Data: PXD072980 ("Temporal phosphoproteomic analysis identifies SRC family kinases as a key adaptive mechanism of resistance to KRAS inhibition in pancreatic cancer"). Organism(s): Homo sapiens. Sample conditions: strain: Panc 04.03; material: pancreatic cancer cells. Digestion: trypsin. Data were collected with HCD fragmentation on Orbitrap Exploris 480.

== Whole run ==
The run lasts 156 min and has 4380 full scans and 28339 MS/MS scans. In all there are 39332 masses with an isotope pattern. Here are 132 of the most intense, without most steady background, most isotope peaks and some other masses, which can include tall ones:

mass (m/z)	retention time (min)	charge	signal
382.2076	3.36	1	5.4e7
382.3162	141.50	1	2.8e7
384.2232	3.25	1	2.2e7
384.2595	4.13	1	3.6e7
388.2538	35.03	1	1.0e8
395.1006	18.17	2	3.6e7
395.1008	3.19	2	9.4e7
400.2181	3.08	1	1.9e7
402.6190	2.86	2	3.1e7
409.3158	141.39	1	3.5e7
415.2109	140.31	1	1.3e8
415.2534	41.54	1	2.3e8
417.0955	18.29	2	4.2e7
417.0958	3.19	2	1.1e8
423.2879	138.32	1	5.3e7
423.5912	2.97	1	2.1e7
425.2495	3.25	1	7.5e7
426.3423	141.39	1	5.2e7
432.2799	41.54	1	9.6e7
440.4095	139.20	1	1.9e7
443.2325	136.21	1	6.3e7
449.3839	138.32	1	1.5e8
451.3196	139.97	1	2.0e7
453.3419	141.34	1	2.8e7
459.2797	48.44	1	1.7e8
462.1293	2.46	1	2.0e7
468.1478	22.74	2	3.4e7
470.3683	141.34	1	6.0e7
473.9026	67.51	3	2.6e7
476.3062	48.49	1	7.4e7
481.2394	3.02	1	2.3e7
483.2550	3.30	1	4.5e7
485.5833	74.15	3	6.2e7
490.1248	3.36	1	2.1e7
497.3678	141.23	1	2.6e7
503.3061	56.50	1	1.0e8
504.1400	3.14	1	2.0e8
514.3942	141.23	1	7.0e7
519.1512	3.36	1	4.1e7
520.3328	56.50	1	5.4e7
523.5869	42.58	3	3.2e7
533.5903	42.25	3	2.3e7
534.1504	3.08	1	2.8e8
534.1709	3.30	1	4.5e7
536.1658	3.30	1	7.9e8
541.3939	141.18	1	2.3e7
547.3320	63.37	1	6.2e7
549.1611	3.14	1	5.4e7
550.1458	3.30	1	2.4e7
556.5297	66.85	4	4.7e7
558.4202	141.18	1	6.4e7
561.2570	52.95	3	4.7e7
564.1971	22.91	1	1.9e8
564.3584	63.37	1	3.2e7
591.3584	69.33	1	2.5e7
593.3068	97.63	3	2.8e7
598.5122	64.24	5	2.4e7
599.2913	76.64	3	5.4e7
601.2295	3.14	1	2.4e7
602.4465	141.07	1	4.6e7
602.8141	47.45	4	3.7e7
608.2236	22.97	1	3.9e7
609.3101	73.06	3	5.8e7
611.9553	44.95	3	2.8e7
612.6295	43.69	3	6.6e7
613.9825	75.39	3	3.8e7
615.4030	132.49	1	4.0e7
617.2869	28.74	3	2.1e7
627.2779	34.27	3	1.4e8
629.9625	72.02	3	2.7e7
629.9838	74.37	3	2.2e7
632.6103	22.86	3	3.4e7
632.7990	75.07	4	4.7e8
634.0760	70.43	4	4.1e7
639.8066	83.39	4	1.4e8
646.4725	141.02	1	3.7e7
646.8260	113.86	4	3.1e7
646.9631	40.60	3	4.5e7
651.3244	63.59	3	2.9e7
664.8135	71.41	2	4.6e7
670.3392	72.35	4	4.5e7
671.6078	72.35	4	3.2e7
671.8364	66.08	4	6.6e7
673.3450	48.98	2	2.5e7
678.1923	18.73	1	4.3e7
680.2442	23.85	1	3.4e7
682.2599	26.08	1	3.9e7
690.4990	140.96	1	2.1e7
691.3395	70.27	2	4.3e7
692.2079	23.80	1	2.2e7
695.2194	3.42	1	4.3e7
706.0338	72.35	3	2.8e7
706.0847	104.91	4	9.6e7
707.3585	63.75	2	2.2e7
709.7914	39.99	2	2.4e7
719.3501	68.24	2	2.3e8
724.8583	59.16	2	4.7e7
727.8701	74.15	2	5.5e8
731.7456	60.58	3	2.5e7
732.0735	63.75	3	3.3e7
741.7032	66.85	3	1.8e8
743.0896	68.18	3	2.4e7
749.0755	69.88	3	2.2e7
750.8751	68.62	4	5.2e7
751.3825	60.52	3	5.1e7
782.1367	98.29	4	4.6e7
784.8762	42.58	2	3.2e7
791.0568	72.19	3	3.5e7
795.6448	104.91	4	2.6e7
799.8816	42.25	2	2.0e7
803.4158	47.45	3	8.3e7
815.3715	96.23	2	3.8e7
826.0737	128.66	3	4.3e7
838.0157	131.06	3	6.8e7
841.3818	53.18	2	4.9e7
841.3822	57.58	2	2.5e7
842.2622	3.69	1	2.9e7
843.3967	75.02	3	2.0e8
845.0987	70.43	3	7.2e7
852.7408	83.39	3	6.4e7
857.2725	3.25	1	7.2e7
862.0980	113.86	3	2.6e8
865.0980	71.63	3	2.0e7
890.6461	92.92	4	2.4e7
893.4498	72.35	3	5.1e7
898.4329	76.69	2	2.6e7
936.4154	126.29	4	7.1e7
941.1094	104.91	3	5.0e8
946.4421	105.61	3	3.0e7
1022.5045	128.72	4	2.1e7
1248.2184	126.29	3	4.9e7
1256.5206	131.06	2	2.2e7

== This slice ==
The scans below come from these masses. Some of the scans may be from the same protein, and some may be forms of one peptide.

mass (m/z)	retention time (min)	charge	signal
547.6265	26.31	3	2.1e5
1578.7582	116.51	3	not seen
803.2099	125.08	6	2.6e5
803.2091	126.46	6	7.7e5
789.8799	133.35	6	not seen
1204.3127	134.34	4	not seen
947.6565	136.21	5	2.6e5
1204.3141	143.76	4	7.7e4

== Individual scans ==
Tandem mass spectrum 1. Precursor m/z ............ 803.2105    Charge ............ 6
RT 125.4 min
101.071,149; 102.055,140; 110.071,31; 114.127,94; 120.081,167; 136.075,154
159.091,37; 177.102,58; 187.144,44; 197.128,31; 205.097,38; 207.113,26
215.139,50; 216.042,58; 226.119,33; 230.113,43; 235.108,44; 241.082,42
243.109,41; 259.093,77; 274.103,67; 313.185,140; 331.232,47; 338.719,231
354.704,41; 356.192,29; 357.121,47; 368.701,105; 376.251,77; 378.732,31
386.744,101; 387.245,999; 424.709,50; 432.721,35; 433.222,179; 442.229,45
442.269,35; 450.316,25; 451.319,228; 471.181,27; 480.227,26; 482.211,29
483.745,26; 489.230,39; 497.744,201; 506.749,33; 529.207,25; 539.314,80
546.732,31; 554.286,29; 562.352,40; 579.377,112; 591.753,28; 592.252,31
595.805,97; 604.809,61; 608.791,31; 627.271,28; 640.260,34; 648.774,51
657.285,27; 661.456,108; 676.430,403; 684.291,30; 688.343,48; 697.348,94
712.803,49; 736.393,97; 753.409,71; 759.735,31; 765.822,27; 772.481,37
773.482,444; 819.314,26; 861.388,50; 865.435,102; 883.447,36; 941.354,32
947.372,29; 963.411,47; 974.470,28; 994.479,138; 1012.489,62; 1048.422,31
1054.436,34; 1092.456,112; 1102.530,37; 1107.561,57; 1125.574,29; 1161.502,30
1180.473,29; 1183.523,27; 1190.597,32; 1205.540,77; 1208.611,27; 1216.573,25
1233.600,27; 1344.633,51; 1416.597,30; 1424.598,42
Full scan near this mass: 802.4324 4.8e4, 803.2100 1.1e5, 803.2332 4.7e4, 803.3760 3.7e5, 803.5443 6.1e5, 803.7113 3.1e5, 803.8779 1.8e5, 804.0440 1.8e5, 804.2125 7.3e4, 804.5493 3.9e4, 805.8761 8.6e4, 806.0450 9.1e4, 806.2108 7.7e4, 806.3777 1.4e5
Proposed peptide: (tmtpro)-AYS(ph)QEEITQGFEETGDTLYAPY(ph)STHFQLQNQPPQK(tmtpro) (0.40); alternatively (tmtpro)-AYS(ph)QEEITQGFEETGDTLY(ph)APYSTHFQLQNQPPQK(tmtpro) (0.35); alternatively (tmtpro)-AYS(ph)QEEITQGFEET(ph)GDTLYAPYSTHFQLQNQPPQK(tmtpro) (0.05); alternatively (tmtpro)-AYS(ph)QEEITQGFEETGDT(ph)LYAPYSTHFQLQNQPPQK(tmtpro) (0.05)
From: Retinoic acid-induced protein 3 (GPRC5A, Q8NFJ5)
Peak identities, taking the likeliest candidate:
y(1)	451.319
y(2)	579.377
y(3)	676.430
y(3)^2	338.719
y(4)	773.482
y(4)^2	387.245
b(1)	376.251
b(2)	539.314
b(5)	963.411
b(6)	1092.456
b(7)	1205.540
y(2)-17	562.352
y(4)-17^2	378.732
b(4)-98	736.393
b(5)-98	865.435
b(6)-98	994.479
b(7)-98	1107.561
b(8)-98	1208.611
int GF-28	177.102
int IT-28	187.144
int IT-18	197.128
int GF	205.097
int YA-28	207.113
int IT	215.139
int QP	226.119
int TQ	230.113
int YA	235.108
int EE-18	241.082
int QN	243.109
int EE	259.093
int TGD	274.103
int LQN	356.192
immonium Q	101.071
immonium E	102.055
immonium H	110.071
immonium F	120.081
immonium Y	136.075
immonium Y(ph)	216.042

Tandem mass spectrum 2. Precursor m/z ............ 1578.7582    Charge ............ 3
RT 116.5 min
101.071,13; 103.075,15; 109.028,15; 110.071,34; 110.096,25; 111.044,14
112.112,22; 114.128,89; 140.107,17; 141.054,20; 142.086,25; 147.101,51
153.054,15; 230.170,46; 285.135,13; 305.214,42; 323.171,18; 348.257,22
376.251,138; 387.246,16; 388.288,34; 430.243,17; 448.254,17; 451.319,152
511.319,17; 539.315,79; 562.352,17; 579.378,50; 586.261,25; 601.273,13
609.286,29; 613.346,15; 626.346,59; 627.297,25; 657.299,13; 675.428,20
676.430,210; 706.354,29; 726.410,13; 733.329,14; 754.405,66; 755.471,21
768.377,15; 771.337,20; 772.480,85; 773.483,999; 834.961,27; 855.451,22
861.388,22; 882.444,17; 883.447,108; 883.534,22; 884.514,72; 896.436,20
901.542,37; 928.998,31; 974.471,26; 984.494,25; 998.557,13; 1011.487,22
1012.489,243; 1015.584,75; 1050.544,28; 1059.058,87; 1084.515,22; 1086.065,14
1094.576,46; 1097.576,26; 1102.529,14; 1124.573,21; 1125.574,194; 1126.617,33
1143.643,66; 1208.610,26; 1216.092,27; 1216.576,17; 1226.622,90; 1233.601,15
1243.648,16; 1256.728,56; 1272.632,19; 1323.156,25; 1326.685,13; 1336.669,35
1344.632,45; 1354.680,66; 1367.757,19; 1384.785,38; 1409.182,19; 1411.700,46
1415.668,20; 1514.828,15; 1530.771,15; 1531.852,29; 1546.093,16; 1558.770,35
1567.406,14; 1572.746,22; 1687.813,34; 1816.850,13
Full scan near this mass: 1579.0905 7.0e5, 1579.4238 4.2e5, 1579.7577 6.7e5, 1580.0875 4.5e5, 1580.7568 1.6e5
Proposed peptide: (tmtpro)-AYSQEEITQGFEETGDTLY(ph)APYSTHFQLQNQPPQK(tmtpro) (0.98)
From: Retinoic acid-induced protein 3 (GPRC5A, Q8NFJ5)
Peak identities:
y(1)	451.319
y(2)	579.378
y(3)	676.430
y(4)	773.483
y(4)^2	387.246
y(5)	901.542
y(6)	1015.584
y(7)	1143.643
y(8)	1256.728
y(9)	1384.785
y(10)	1531.852
y(11)^2	834.961
y(13)^2	928.998
y(15)^2	1059.058
y(16)^2	1094.576
y(17)^2	1216.092
y(18)^2	1272.632
y(19)^2	1323.156
y(21)^2	1409.182
b(1)	376.251
b(2)	539.315
b(3)	626.346
b(4)	754.405
b(5)	883.447
b(6)	1012.489
b(7)	1125.574
b(8)	1226.622
b(9)	1354.680
b(10)	1411.700
b(11)	1558.770
b(12)	1687.813
b(13)	1816.850
y(2)-17	562.352
y(4)-18	755.471
y(5)-17	884.514
y(6)-17	998.557
y(7)-17	1126.617
y(9)-17	1367.757
y(10)-17	1514.828
y(15)-17^2	1050.544
y(16)-17^2	1086.065
b(8)-18	1208.610
b(9)-18	1336.669
a(1)	348.257
a(2)	511.319
a(4)	726.410
a(5)	855.451
a(6)	984.494
a(7)	1097.576
a(9)	1326.685
a(11)	1530.771
p-98^3	1546.093
p-18^3	1572.746
int HF	285.135
int QPP	323.171
int PYSTH	586.261
int PYSTHF	733.329
immonium Q	101.071
immonium H	110.071
tag ion	305.214

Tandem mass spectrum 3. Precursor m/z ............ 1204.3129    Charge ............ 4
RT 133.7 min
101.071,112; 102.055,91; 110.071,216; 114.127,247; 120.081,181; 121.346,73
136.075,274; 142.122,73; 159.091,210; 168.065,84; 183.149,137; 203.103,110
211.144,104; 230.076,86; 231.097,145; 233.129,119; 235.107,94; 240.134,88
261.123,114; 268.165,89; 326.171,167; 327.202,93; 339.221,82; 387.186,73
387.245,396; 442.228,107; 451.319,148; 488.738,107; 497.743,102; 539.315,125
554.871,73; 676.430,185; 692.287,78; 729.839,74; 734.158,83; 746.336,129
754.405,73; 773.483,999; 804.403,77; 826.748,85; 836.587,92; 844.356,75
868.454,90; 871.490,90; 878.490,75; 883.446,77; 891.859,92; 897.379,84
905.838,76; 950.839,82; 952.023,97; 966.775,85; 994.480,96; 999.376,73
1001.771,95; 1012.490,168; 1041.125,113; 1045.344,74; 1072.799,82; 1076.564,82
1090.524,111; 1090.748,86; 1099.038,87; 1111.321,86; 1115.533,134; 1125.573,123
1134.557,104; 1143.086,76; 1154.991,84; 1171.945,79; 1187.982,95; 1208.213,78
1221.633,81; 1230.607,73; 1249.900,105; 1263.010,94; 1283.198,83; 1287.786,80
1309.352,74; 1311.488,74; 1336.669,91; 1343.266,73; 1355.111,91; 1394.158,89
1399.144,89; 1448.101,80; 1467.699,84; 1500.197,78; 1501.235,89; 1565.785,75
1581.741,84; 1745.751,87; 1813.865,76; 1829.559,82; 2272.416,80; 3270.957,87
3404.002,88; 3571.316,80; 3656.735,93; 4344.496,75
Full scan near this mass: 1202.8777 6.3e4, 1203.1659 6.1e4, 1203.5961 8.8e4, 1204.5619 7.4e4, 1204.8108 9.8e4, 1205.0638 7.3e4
Proposed peptide: (tmtpro)-AYSQEEIT(ph)QGFEETGDTLYAPY(ph)STHFQLQNQPPQK(tmtpro) (0.45); alternatively (tmtpro)-AYSQEEITQGFEETGDTLY(ph)APY(ph)STHFQLQNQPPQK(tmtpro) (0.25)
From: Retinoic acid-induced protein 3 (GPRC5A, Q8NFJ5), if the peptide is right
Peak identities, taking the likeliest candidate:
y(1)	451.319
y(3)	676.430
y(4)	773.483
y(4)^2	387.245
y(15)^2	1099.038
y(16)^2	1134.557
b(2)	539.315
b(4)	754.405
b(5)	883.446
b(6)	1012.490
b(7)	1125.573
y(15)-17^2	1090.524
b(6)-18	994.480
b(9)-98	1336.669
int GDTL	387.186
immonium Q	101.071
immonium E	102.055
immonium H	110.071
immonium F	120.081
immonium Y	136.075

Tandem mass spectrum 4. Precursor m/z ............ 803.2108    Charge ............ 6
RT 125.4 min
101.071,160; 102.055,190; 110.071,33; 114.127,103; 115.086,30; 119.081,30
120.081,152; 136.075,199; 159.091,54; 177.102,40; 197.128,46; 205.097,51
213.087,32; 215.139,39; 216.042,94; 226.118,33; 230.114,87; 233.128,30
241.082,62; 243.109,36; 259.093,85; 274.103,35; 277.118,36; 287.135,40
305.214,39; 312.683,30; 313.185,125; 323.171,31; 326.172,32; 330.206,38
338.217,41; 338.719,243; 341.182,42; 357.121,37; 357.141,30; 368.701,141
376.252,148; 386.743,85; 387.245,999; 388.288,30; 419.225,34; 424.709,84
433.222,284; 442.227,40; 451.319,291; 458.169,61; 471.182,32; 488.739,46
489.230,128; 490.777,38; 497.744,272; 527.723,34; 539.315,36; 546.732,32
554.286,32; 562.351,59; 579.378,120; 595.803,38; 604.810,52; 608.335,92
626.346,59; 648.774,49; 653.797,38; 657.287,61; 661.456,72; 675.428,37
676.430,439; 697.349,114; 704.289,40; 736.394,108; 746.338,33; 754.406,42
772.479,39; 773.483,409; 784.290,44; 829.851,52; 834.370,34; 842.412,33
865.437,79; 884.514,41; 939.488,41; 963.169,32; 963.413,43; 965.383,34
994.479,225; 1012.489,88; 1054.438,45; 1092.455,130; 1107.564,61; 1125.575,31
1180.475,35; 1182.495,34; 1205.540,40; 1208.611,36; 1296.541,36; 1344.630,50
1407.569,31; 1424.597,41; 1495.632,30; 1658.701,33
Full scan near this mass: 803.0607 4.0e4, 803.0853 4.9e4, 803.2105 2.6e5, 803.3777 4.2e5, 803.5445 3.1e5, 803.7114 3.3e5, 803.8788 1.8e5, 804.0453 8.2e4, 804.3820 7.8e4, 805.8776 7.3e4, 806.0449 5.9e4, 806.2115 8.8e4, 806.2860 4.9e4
Proposed peptide: (tmtpro)-AYS(ph)QEEITQGFEETGDTLYAPY(ph)STHFQLQNQPPQK(tmtpro) (0.40); alternatively (tmtpro)-AYS(ph)QEEITQGFEETGDTLY(ph)APYSTHFQLQNQPPQK(tmtpro) (0.35)
From: Retinoic acid-induced protein 3 (GPRC5A, Q8NFJ5), if the peptide is right
Peak identities, taking the likeliest candidate:
y(1)	451.319
y(2)	579.378
y(3)	676.430
y(3)^2	338.719
y(4)	773.483
y(4)^2	387.245
b(1)	376.252
b(2)	539.315
b(4)	834.370
b(5)	963.413
b(6)	1092.455
b(7)	1205.540
y(2)-17	562.351
y(3)-17^2	330.206
y(5)-17	884.514
b(3)-98	608.335
b(4)-98	736.394
b(5)-98	865.437
b(6)-98	994.479
b(7)-98	1107.564
b(8)-98	1208.611
int GF-28	177.102
int IT-18	197.128
int GF	205.097
int IT	215.139
int QP	226.118
int TQ	230.114
int EE-18	241.082
int QN	243.109
int EE	259.093
int TGD	274.103
int FE	277.118
int TQG	287.135
int QPP	323.171
immonium Q	101.071
immonium E	102.055
immonium H	110.071
immonium F	120.081
immonium Y	136.075
immonium Y(ph)	216.042
tag ion	305.214

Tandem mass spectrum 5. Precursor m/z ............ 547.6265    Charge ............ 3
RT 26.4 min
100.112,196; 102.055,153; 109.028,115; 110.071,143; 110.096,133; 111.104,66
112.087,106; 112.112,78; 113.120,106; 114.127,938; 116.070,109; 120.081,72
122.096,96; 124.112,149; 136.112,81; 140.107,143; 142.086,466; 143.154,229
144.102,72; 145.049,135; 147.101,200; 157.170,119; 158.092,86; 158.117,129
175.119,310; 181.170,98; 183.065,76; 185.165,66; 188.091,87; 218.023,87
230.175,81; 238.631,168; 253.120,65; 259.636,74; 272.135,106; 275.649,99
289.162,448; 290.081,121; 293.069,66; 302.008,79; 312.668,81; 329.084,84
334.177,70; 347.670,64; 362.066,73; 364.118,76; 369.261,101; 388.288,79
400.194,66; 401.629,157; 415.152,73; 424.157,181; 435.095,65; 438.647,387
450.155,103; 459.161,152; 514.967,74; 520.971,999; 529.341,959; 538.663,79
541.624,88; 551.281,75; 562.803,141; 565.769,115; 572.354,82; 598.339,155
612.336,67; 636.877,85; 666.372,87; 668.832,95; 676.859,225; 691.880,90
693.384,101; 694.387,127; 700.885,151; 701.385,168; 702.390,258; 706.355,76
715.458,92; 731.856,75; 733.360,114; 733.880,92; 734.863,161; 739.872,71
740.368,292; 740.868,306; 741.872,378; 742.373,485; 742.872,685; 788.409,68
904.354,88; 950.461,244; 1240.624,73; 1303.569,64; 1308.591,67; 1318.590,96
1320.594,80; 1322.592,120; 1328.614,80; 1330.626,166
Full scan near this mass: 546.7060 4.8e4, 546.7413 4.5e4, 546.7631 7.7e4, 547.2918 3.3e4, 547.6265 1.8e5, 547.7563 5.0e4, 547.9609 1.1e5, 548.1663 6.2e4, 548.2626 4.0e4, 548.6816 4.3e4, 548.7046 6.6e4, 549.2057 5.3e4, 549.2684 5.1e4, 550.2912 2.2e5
Proposed peptide: (tmtpro)-K(tmtpro)SY(ph)GVENR (0.90)
From: Retinoic acid-induced protein 3 (GPRC5A, Q8NFJ5)
Peak identities:
y(1)	175.119
y(2)	289.162
y(7)	904.354
b(1)^2	369.261
b(4)^2	562.803
b(5)^2	612.336
b(6)^2	676.859
b(7)^2	733.880
y(1)-17	158.092
y(2)-17	272.135
y(3)-18	400.194
p-98^3	514.967
p-18^3	541.624
immonium E	102.055
immonium R-17	112.087

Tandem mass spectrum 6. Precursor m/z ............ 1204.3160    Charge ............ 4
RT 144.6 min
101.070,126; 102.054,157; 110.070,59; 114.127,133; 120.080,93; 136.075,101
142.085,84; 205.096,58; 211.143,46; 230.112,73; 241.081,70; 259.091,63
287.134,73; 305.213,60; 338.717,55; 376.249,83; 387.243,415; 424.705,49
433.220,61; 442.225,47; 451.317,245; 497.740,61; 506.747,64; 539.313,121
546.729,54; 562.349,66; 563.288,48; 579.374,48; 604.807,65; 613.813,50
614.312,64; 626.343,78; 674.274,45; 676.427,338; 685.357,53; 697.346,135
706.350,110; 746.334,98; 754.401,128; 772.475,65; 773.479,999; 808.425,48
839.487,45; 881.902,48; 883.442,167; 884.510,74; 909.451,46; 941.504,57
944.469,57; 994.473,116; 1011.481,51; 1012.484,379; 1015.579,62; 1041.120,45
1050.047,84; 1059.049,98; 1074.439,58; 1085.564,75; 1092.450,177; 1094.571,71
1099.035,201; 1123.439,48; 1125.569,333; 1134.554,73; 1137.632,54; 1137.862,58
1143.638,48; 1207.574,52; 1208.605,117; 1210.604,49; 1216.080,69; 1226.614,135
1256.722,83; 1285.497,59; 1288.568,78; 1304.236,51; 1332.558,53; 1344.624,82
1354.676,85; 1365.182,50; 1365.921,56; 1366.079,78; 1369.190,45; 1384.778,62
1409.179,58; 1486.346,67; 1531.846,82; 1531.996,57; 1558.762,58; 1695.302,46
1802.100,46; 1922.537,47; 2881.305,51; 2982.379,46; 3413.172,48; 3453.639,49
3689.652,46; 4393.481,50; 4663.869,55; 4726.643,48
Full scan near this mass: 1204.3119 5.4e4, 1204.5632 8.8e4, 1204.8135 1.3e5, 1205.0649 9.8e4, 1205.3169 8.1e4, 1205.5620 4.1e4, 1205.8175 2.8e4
Proposed peptide: (tmtpro)-AYSQEEITQGFEET(ph)GDTLYAPYS(ph)THFQLQNQPPQK(tmtpro) (0.30); alternatively (tmtpro)-AYSQEEITQGFEET(ph)GDTLYAPYST(ph)HFQLQNQPPQK(tmtpro) (0.25); alternatively (tmtpro)-AYSQEEITQGFEET(ph)GDTLYAPY(ph)STHFQLQNQPPQK(tmtpro) (0.10); alternatively (tmtpro)-AYSQEEITQGFEETGDT(ph)LYAPYS(ph)THFQLQNQPPQK(tmtpro) (0.10)
From: Retinoic acid-induced protein 3 (GPRC5A, Q8NFJ5), if the peptide is right
Peak identities, taking the likeliest candidate:
y(1)	451.317
y(2)	579.374
y(3)	676.427
y(3)^2	338.717
y(4)	773.479
y(4)^2	387.243
y(6)	1015.579
y(7)	1143.638
y(8)	1256.722
y(9)	1384.778
y(10)	1531.846
y(15)^2	1099.035
y(16)^2	1134.554
y(17)^2	1216.080
y(21)^2	1409.179
y(28)	3689.652
b(1)	376.249
b(2)	539.313
b(3)	626.343
b(4)	754.401
b(5)	883.442
b(6)	1012.484
b(7)	1125.569
b(8)	1226.614
b(9)	1354.676
b(11)	1558.762
y(2)-17	562.349
y(5)-17	884.510
y(15)-98^2	1050.047
y(16)-98^2	1085.564
y(17)-17^2	1207.574
b(6)-18	994.473
b(8)-18	1208.605
int GF	205.096
int TQ	230.112
int EE-18	241.081
int EE	259.091
int TQG	287.134
immonium Q	101.070
immonium E	102.054
immonium H	110.070
immonium F	120.080
immonium Y	136.075
tag ion	305.213

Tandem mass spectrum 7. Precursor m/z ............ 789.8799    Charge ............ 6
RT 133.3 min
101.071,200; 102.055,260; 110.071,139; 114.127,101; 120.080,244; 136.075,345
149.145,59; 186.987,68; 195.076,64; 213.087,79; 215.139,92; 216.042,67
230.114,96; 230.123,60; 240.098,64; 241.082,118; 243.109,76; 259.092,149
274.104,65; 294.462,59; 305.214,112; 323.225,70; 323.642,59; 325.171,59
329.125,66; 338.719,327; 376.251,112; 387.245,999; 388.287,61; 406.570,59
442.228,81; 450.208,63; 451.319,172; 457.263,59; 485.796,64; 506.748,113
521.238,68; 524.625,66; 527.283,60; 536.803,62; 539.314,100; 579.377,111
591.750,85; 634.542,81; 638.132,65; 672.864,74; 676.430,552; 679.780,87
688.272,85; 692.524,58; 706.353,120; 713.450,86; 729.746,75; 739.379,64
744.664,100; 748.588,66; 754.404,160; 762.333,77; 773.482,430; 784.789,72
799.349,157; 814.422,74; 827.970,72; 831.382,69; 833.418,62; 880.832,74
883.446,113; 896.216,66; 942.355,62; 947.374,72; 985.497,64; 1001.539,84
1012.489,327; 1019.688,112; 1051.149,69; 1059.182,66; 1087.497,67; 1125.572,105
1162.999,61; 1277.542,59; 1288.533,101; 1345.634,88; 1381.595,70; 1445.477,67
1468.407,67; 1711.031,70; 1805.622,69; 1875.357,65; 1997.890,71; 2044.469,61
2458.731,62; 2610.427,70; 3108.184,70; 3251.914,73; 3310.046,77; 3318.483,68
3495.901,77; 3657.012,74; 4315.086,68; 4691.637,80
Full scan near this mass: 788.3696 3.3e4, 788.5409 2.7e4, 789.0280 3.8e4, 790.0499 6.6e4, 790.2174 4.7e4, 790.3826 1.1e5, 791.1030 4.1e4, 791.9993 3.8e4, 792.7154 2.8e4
Proposed peptide: (tmtpro)-AYSQEEITQGFEETGDTLYAPY(ph)STHFQLQNQPPQK(tmtpro) (0.40); alternatively (tmtpro)-AYSQEEITQGFEETGDTLY(ph)APYSTHFQLQNQPPQK(tmtpro) (0.35); alternatively (tmtpro)-AYSQEEITQGFEETGDTLYAPYST(ph)HFQLQNQPPQK(tmtpro) (0.05); alternatively (tmtpro)-AYSQEEITQGFEETGDTLYAPYS(ph)THFQLQNQPPQK(tmtpro) (0.05)
From: Retinoic acid-induced protein 3 (GPRC5A, Q8NFJ5)
Peak identities, taking the likeliest candidate:
y(1)	451.319
y(2)	579.377
y(3)	676.430
y(3)^2	338.719
y(4)	773.482
y(4)^2	387.245
b(1)	376.251
b(2)	539.314
b(4)	754.404
b(5)	883.446
b(6)	1012.489
b(7)	1125.572
int TGD	274.104
immonium Q	101.071
immonium E	102.055
immonium H	110.071
immonium F	120.080
immonium Y	136.075
immonium Y(ph)	216.042
tag ion	305.214

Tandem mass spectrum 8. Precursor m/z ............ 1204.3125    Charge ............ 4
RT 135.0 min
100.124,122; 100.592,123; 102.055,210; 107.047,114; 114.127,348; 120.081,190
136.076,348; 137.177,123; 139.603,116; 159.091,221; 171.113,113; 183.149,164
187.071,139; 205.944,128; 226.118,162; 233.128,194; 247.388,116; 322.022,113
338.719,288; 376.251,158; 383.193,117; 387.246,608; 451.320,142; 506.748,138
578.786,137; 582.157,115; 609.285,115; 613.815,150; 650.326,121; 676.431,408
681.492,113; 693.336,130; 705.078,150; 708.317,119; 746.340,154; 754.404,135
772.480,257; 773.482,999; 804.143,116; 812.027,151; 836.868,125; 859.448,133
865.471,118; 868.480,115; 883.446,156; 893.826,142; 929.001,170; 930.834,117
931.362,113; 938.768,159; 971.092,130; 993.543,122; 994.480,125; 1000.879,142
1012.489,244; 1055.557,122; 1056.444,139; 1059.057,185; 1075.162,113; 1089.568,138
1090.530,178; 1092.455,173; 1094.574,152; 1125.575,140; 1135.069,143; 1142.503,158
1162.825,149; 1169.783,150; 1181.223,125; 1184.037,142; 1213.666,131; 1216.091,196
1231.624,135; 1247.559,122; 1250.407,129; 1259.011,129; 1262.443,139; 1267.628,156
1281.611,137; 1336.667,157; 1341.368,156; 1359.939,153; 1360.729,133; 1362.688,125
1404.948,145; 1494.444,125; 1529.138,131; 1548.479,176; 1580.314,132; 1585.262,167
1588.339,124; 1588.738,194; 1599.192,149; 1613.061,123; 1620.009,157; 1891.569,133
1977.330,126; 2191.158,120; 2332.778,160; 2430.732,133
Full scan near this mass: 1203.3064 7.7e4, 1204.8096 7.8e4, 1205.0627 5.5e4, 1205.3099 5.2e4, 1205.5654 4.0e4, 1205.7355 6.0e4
Proposed peptide: (tmtpro)-AYSQEEIT(ph)QGFEETGDTLY(ph)APYSTHFQLQNQPPQK(tmtpro) (0.35); alternatively (tmtpro)-AYSQEEITQGFEET(ph)GDTLY(ph)APYSTHFQLQNQPPQK(tmtpro) (0.25); alternatively (tmtpro)-AYSQEEITQGFEETGDT(ph)LY(ph)APYSTHFQLQNQPPQK(tmtpro) (0.20)
From: Retinoic acid-induced protein 3 (GPRC5A, Q8NFJ5), if the peptide is right
Peak identities, taking the likeliest candidate:
y(1)	451.320
y(3)	676.431
y(3)^2	338.719
y(4)	773.482
y(4)^2	387.246
y(13)^2	929.001
y(15)^2	1059.057
y(16)^2	1094.574
y(17)^2	1216.091
y(24)^2	1588.738
b(1)	376.251
b(4)	754.404
b(5)	883.446
b(6)	1012.489
b(7)	1125.575
b(6)-18	994.480
b(9)-98	1336.667
immonium E	102.055
immonium F	120.081
immonium Y	136.076

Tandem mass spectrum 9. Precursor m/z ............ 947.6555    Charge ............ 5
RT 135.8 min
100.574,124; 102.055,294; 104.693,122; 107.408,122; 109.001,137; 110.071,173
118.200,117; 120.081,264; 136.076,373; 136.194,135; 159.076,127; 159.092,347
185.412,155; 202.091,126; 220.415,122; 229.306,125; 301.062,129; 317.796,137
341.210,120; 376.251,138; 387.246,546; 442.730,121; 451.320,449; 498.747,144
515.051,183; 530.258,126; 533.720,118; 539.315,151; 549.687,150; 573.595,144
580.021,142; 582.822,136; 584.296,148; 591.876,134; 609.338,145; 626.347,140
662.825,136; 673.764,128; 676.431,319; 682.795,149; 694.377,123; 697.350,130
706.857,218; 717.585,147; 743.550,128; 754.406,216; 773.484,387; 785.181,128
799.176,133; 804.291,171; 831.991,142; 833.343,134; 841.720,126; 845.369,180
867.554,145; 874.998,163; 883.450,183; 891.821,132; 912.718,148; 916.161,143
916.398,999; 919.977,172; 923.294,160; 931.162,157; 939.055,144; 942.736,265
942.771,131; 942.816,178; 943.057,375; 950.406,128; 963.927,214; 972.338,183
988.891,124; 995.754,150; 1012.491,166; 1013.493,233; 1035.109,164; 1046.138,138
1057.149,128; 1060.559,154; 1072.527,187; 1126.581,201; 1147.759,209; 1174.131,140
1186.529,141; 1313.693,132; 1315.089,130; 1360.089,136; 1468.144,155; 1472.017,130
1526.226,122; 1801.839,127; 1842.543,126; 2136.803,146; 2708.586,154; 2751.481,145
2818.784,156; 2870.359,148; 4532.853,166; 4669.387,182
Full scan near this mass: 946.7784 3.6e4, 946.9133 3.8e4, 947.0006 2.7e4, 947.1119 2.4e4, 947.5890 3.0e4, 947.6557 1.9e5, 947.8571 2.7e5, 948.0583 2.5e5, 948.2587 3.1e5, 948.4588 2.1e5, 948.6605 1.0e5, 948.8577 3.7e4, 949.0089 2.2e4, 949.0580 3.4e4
Proposed peptide: (tmtpro)-AYSQEEIT(ph)QGFEETGDTLYAPYSTHFQLQNQPPQK(tmtpro) (0.35); alternatively (tmtpro)-AYSQEEITQGFEETGDTLYAPY(ph)STHFQLQNQPPQK(tmtpro) (0.25); alternatively (tmtpro)-AYSQEEITQGFEETGDTLY(ph)APYSTHFQLQNQPPQK(tmtpro) (0.20)
From: Retinoic acid-induced protein 3 (GPRC5A, Q8NFJ5), if the peptide is right
Peak identities, taking the likeliest candidate:
y(1)	451.320
y(3)	676.431
y(4)	773.484
y(4)^2	387.246
b(1)	376.251
b(2)	539.315
b(3)	626.347
b(4)	754.406
b(5)	883.450
b(6)	1012.491
immonium E	102.055
immonium H	110.071
immonium F	120.081
immonium Y	136.076

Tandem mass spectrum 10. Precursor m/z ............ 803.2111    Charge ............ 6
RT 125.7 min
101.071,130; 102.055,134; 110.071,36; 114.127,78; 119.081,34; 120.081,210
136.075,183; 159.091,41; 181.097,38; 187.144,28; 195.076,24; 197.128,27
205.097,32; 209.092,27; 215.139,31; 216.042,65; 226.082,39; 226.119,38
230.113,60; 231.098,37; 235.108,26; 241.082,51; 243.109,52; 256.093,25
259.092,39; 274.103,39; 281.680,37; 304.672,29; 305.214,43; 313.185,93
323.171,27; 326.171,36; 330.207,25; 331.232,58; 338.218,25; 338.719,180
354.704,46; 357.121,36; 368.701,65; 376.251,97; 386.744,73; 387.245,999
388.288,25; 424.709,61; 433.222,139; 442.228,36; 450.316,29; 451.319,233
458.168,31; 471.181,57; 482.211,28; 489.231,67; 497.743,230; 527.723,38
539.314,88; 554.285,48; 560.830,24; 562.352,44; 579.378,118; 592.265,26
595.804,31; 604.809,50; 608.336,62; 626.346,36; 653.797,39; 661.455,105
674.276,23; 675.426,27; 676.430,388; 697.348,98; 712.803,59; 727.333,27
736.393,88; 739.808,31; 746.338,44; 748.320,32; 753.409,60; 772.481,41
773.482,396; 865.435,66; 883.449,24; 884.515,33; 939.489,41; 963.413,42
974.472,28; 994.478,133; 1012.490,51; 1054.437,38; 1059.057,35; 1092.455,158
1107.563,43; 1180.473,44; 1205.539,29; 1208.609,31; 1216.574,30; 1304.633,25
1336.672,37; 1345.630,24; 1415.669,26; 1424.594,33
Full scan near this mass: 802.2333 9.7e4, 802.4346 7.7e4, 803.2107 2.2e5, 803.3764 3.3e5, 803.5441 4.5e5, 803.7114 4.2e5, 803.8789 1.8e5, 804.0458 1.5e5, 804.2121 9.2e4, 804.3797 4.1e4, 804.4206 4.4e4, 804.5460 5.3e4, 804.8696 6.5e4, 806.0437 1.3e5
Against scan 2, the neutral mass is about 79.97 Da heavier. Recurring here: that scan's b(1), b(2), y(1), y(2), y(3), y(4), y(4)^2 and y(15)^2. Moved by the same mass: that scan's b(5) to 963.413, b(6) to 1092.455, b(7) to 1205.539.
Proposed peptide: (tmtpro)-AYS(ph)QEEITQGFEETGDTLY(ph)APYSTHFQLQNQPPQK(tmtpro) (0.60); alternatively (tmtpro)-AYS(ph)QEEITQGFEETGDTLYAPY(ph)STHFQLQNQPPQK(tmtpro) (0.15); alternatively (tmtpro)-AYS(ph)QEEITQGFEET(ph)GDTLYAPYSTHFQLQNQPPQK(tmtpro) (0.05); alternatively (tmtpro)-AYS(ph)QEEITQGFEETGDT(ph)LYAPYSTHFQLQNQPPQK(tmtpro) (0.05)
From: Retinoic acid-induced protein 3 (GPRC5A, Q8NFJ5)
Peak identities, taking the likeliest candidate:
y(1)	451.319
y(2)	579.378
y(3)	676.430
y(3)^2	338.719
y(4)	773.482
y(4)^2	387.245
y(15)^2	1059.057
b(1)	376.251
b(2)	539.314
b(5)	963.413
b(6)	1092.455
b(7)	1205.539
y(2)-17	562.352
y(2)-17^2	281.680
y(3)-17^2	330.207
y(5)-17	884.515
b(3)-98	608.336
b(4)-98	736.393
b(5)-98	865.435
b(6)-98	994.478
b(7)-98	1107.563
b(8)-98	1208.609
b(9)-98	1336.672
int IT-28	187.144
int IT-18	197.128
int GF	205.097
int IT	215.139
int QP	226.119
int TQ	230.113
int ET	231.098
int EE-18	241.082
int QN	243.109
int TGD-18	256.093
int EE	259.092
int TGD	274.103
int QPP	323.171
int LY(ph)	357.121
int TLY(ph)	458.168
immonium Q	101.071
immonium E	102.055
immonium H	110.071
immonium F	120.081
immonium Y	136.075
immonium Y(ph)	216.042
tag ion	305.214

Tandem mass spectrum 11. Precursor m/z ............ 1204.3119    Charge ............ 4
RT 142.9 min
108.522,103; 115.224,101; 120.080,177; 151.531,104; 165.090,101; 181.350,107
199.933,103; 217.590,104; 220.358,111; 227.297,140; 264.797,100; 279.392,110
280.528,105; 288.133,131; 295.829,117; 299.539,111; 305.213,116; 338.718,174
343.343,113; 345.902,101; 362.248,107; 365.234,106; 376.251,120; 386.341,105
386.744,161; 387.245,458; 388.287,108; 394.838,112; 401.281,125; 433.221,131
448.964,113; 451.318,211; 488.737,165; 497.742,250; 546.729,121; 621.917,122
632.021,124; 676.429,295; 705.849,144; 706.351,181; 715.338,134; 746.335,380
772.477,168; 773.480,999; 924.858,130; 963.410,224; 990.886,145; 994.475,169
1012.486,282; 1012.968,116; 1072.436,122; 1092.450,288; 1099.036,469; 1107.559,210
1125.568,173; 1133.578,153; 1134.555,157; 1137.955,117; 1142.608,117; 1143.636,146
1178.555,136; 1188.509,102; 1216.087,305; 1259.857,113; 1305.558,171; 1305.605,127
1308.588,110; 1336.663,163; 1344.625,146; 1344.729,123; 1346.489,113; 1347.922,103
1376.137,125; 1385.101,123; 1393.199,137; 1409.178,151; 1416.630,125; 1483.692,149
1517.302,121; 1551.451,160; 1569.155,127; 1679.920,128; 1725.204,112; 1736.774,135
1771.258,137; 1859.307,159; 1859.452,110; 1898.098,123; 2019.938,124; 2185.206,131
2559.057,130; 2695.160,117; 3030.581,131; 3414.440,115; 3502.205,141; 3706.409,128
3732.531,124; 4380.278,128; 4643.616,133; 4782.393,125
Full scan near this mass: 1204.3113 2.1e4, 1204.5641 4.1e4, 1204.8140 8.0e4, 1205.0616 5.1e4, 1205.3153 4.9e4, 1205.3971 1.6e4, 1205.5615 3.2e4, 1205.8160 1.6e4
Against scan 2, this peptide measures about 79.97 Da heavier. Recurring here: that scan's b(1), y(1), y(3), y(4), y(4)^2, y(7), y(17)^2 and y(21)^2. Shifted by that mass, divided by the ion's charge: scan 2's b(5) to 963.410, b(6) to 1092.450, y(15)^2 to 1099.036, y(16)^2 to 1134.555.
Proposed peptide: (tmtpro)-AYS(ph)QEEITQGFEETGDTLYAPY(ph)STHFQLQNQPPQK(tmtpro) (0.85)
From: Retinoic acid-induced protein 3 (GPRC5A, Q8NFJ5)
Peak identities:
y(1)	451.318
y(3)	676.429
y(3)^2	338.718
y(4)	773.480
y(4)^2	387.245
y(7)	1143.636
y(15)^2	1099.036
y(16)^2	1134.555
y(17)^2	1216.087
y(21)^2	1409.178
b(1)	376.251
b(5)	963.410
b(6)	1092.450
b(6)-98	994.475
b(7)-98	1107.559
b(7)-17	1188.509
b(9)-98	1336.663
b(9)-18	1416.630
immonium F	120.080
tag ion	305.213

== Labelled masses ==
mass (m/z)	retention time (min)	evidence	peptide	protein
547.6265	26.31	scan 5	(tmtpro)-K(tmtpro)SY(ph)GVENR	GPRC5A
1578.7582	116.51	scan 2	(tmtpro)-AYSQEEITQGFEETGDTLY(ph)APYSTHFQLQNQPPQK(tmtpro)	GPRC5A
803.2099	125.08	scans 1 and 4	(tmtpro)-AYS(ph)QEEITQGFEETGDTLYAPY(ph)STHFQLQNQPPQK(tmtpro) (only a guess)	GPRC5A, if the peptide is right
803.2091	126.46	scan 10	(tmtpro)-AYS(ph)QEEITQGFEETGDTLY(ph)APYSTHFQLQNQPPQK(tmtpro) (site uncertain)	GPRC5A
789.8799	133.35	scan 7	(tmtpro)-AYSQEEITQGFEETGDTLYAPY(ph)STHFQLQNQPPQK(tmtpro) (site uncertain)	GPRC5A
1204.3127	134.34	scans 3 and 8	(tmtpro)-AYSQEEIT(ph)QGFEETGDTLYAPY(ph)STHFQLQNQPPQK(tmtpro) (only a guess)	GPRC5A, if the peptide is right
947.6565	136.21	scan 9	(tmtpro)-AYSQEEIT(ph)QGFEETGDTLYAPYSTHFQLQNQPPQK(tmtpro) (only a guess)	GPRC5A, if the peptide is right
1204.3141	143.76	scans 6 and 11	(tmtpro)-AYS(ph)QEEITQGFEETGDTLYAPY(ph)STHFQLQNQPPQK(tmtpro)	GPRC5A

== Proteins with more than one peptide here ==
- Scans 1, 2, 5, 7, 10 and 11: 2 peptides of Retinoic acid-induced protein 3 (GPRC5A, Q8NFJ5). These scans cover residues 291-333 of its 357 residues. Scans 3, 4, 6, 8 and 9 may belong here too.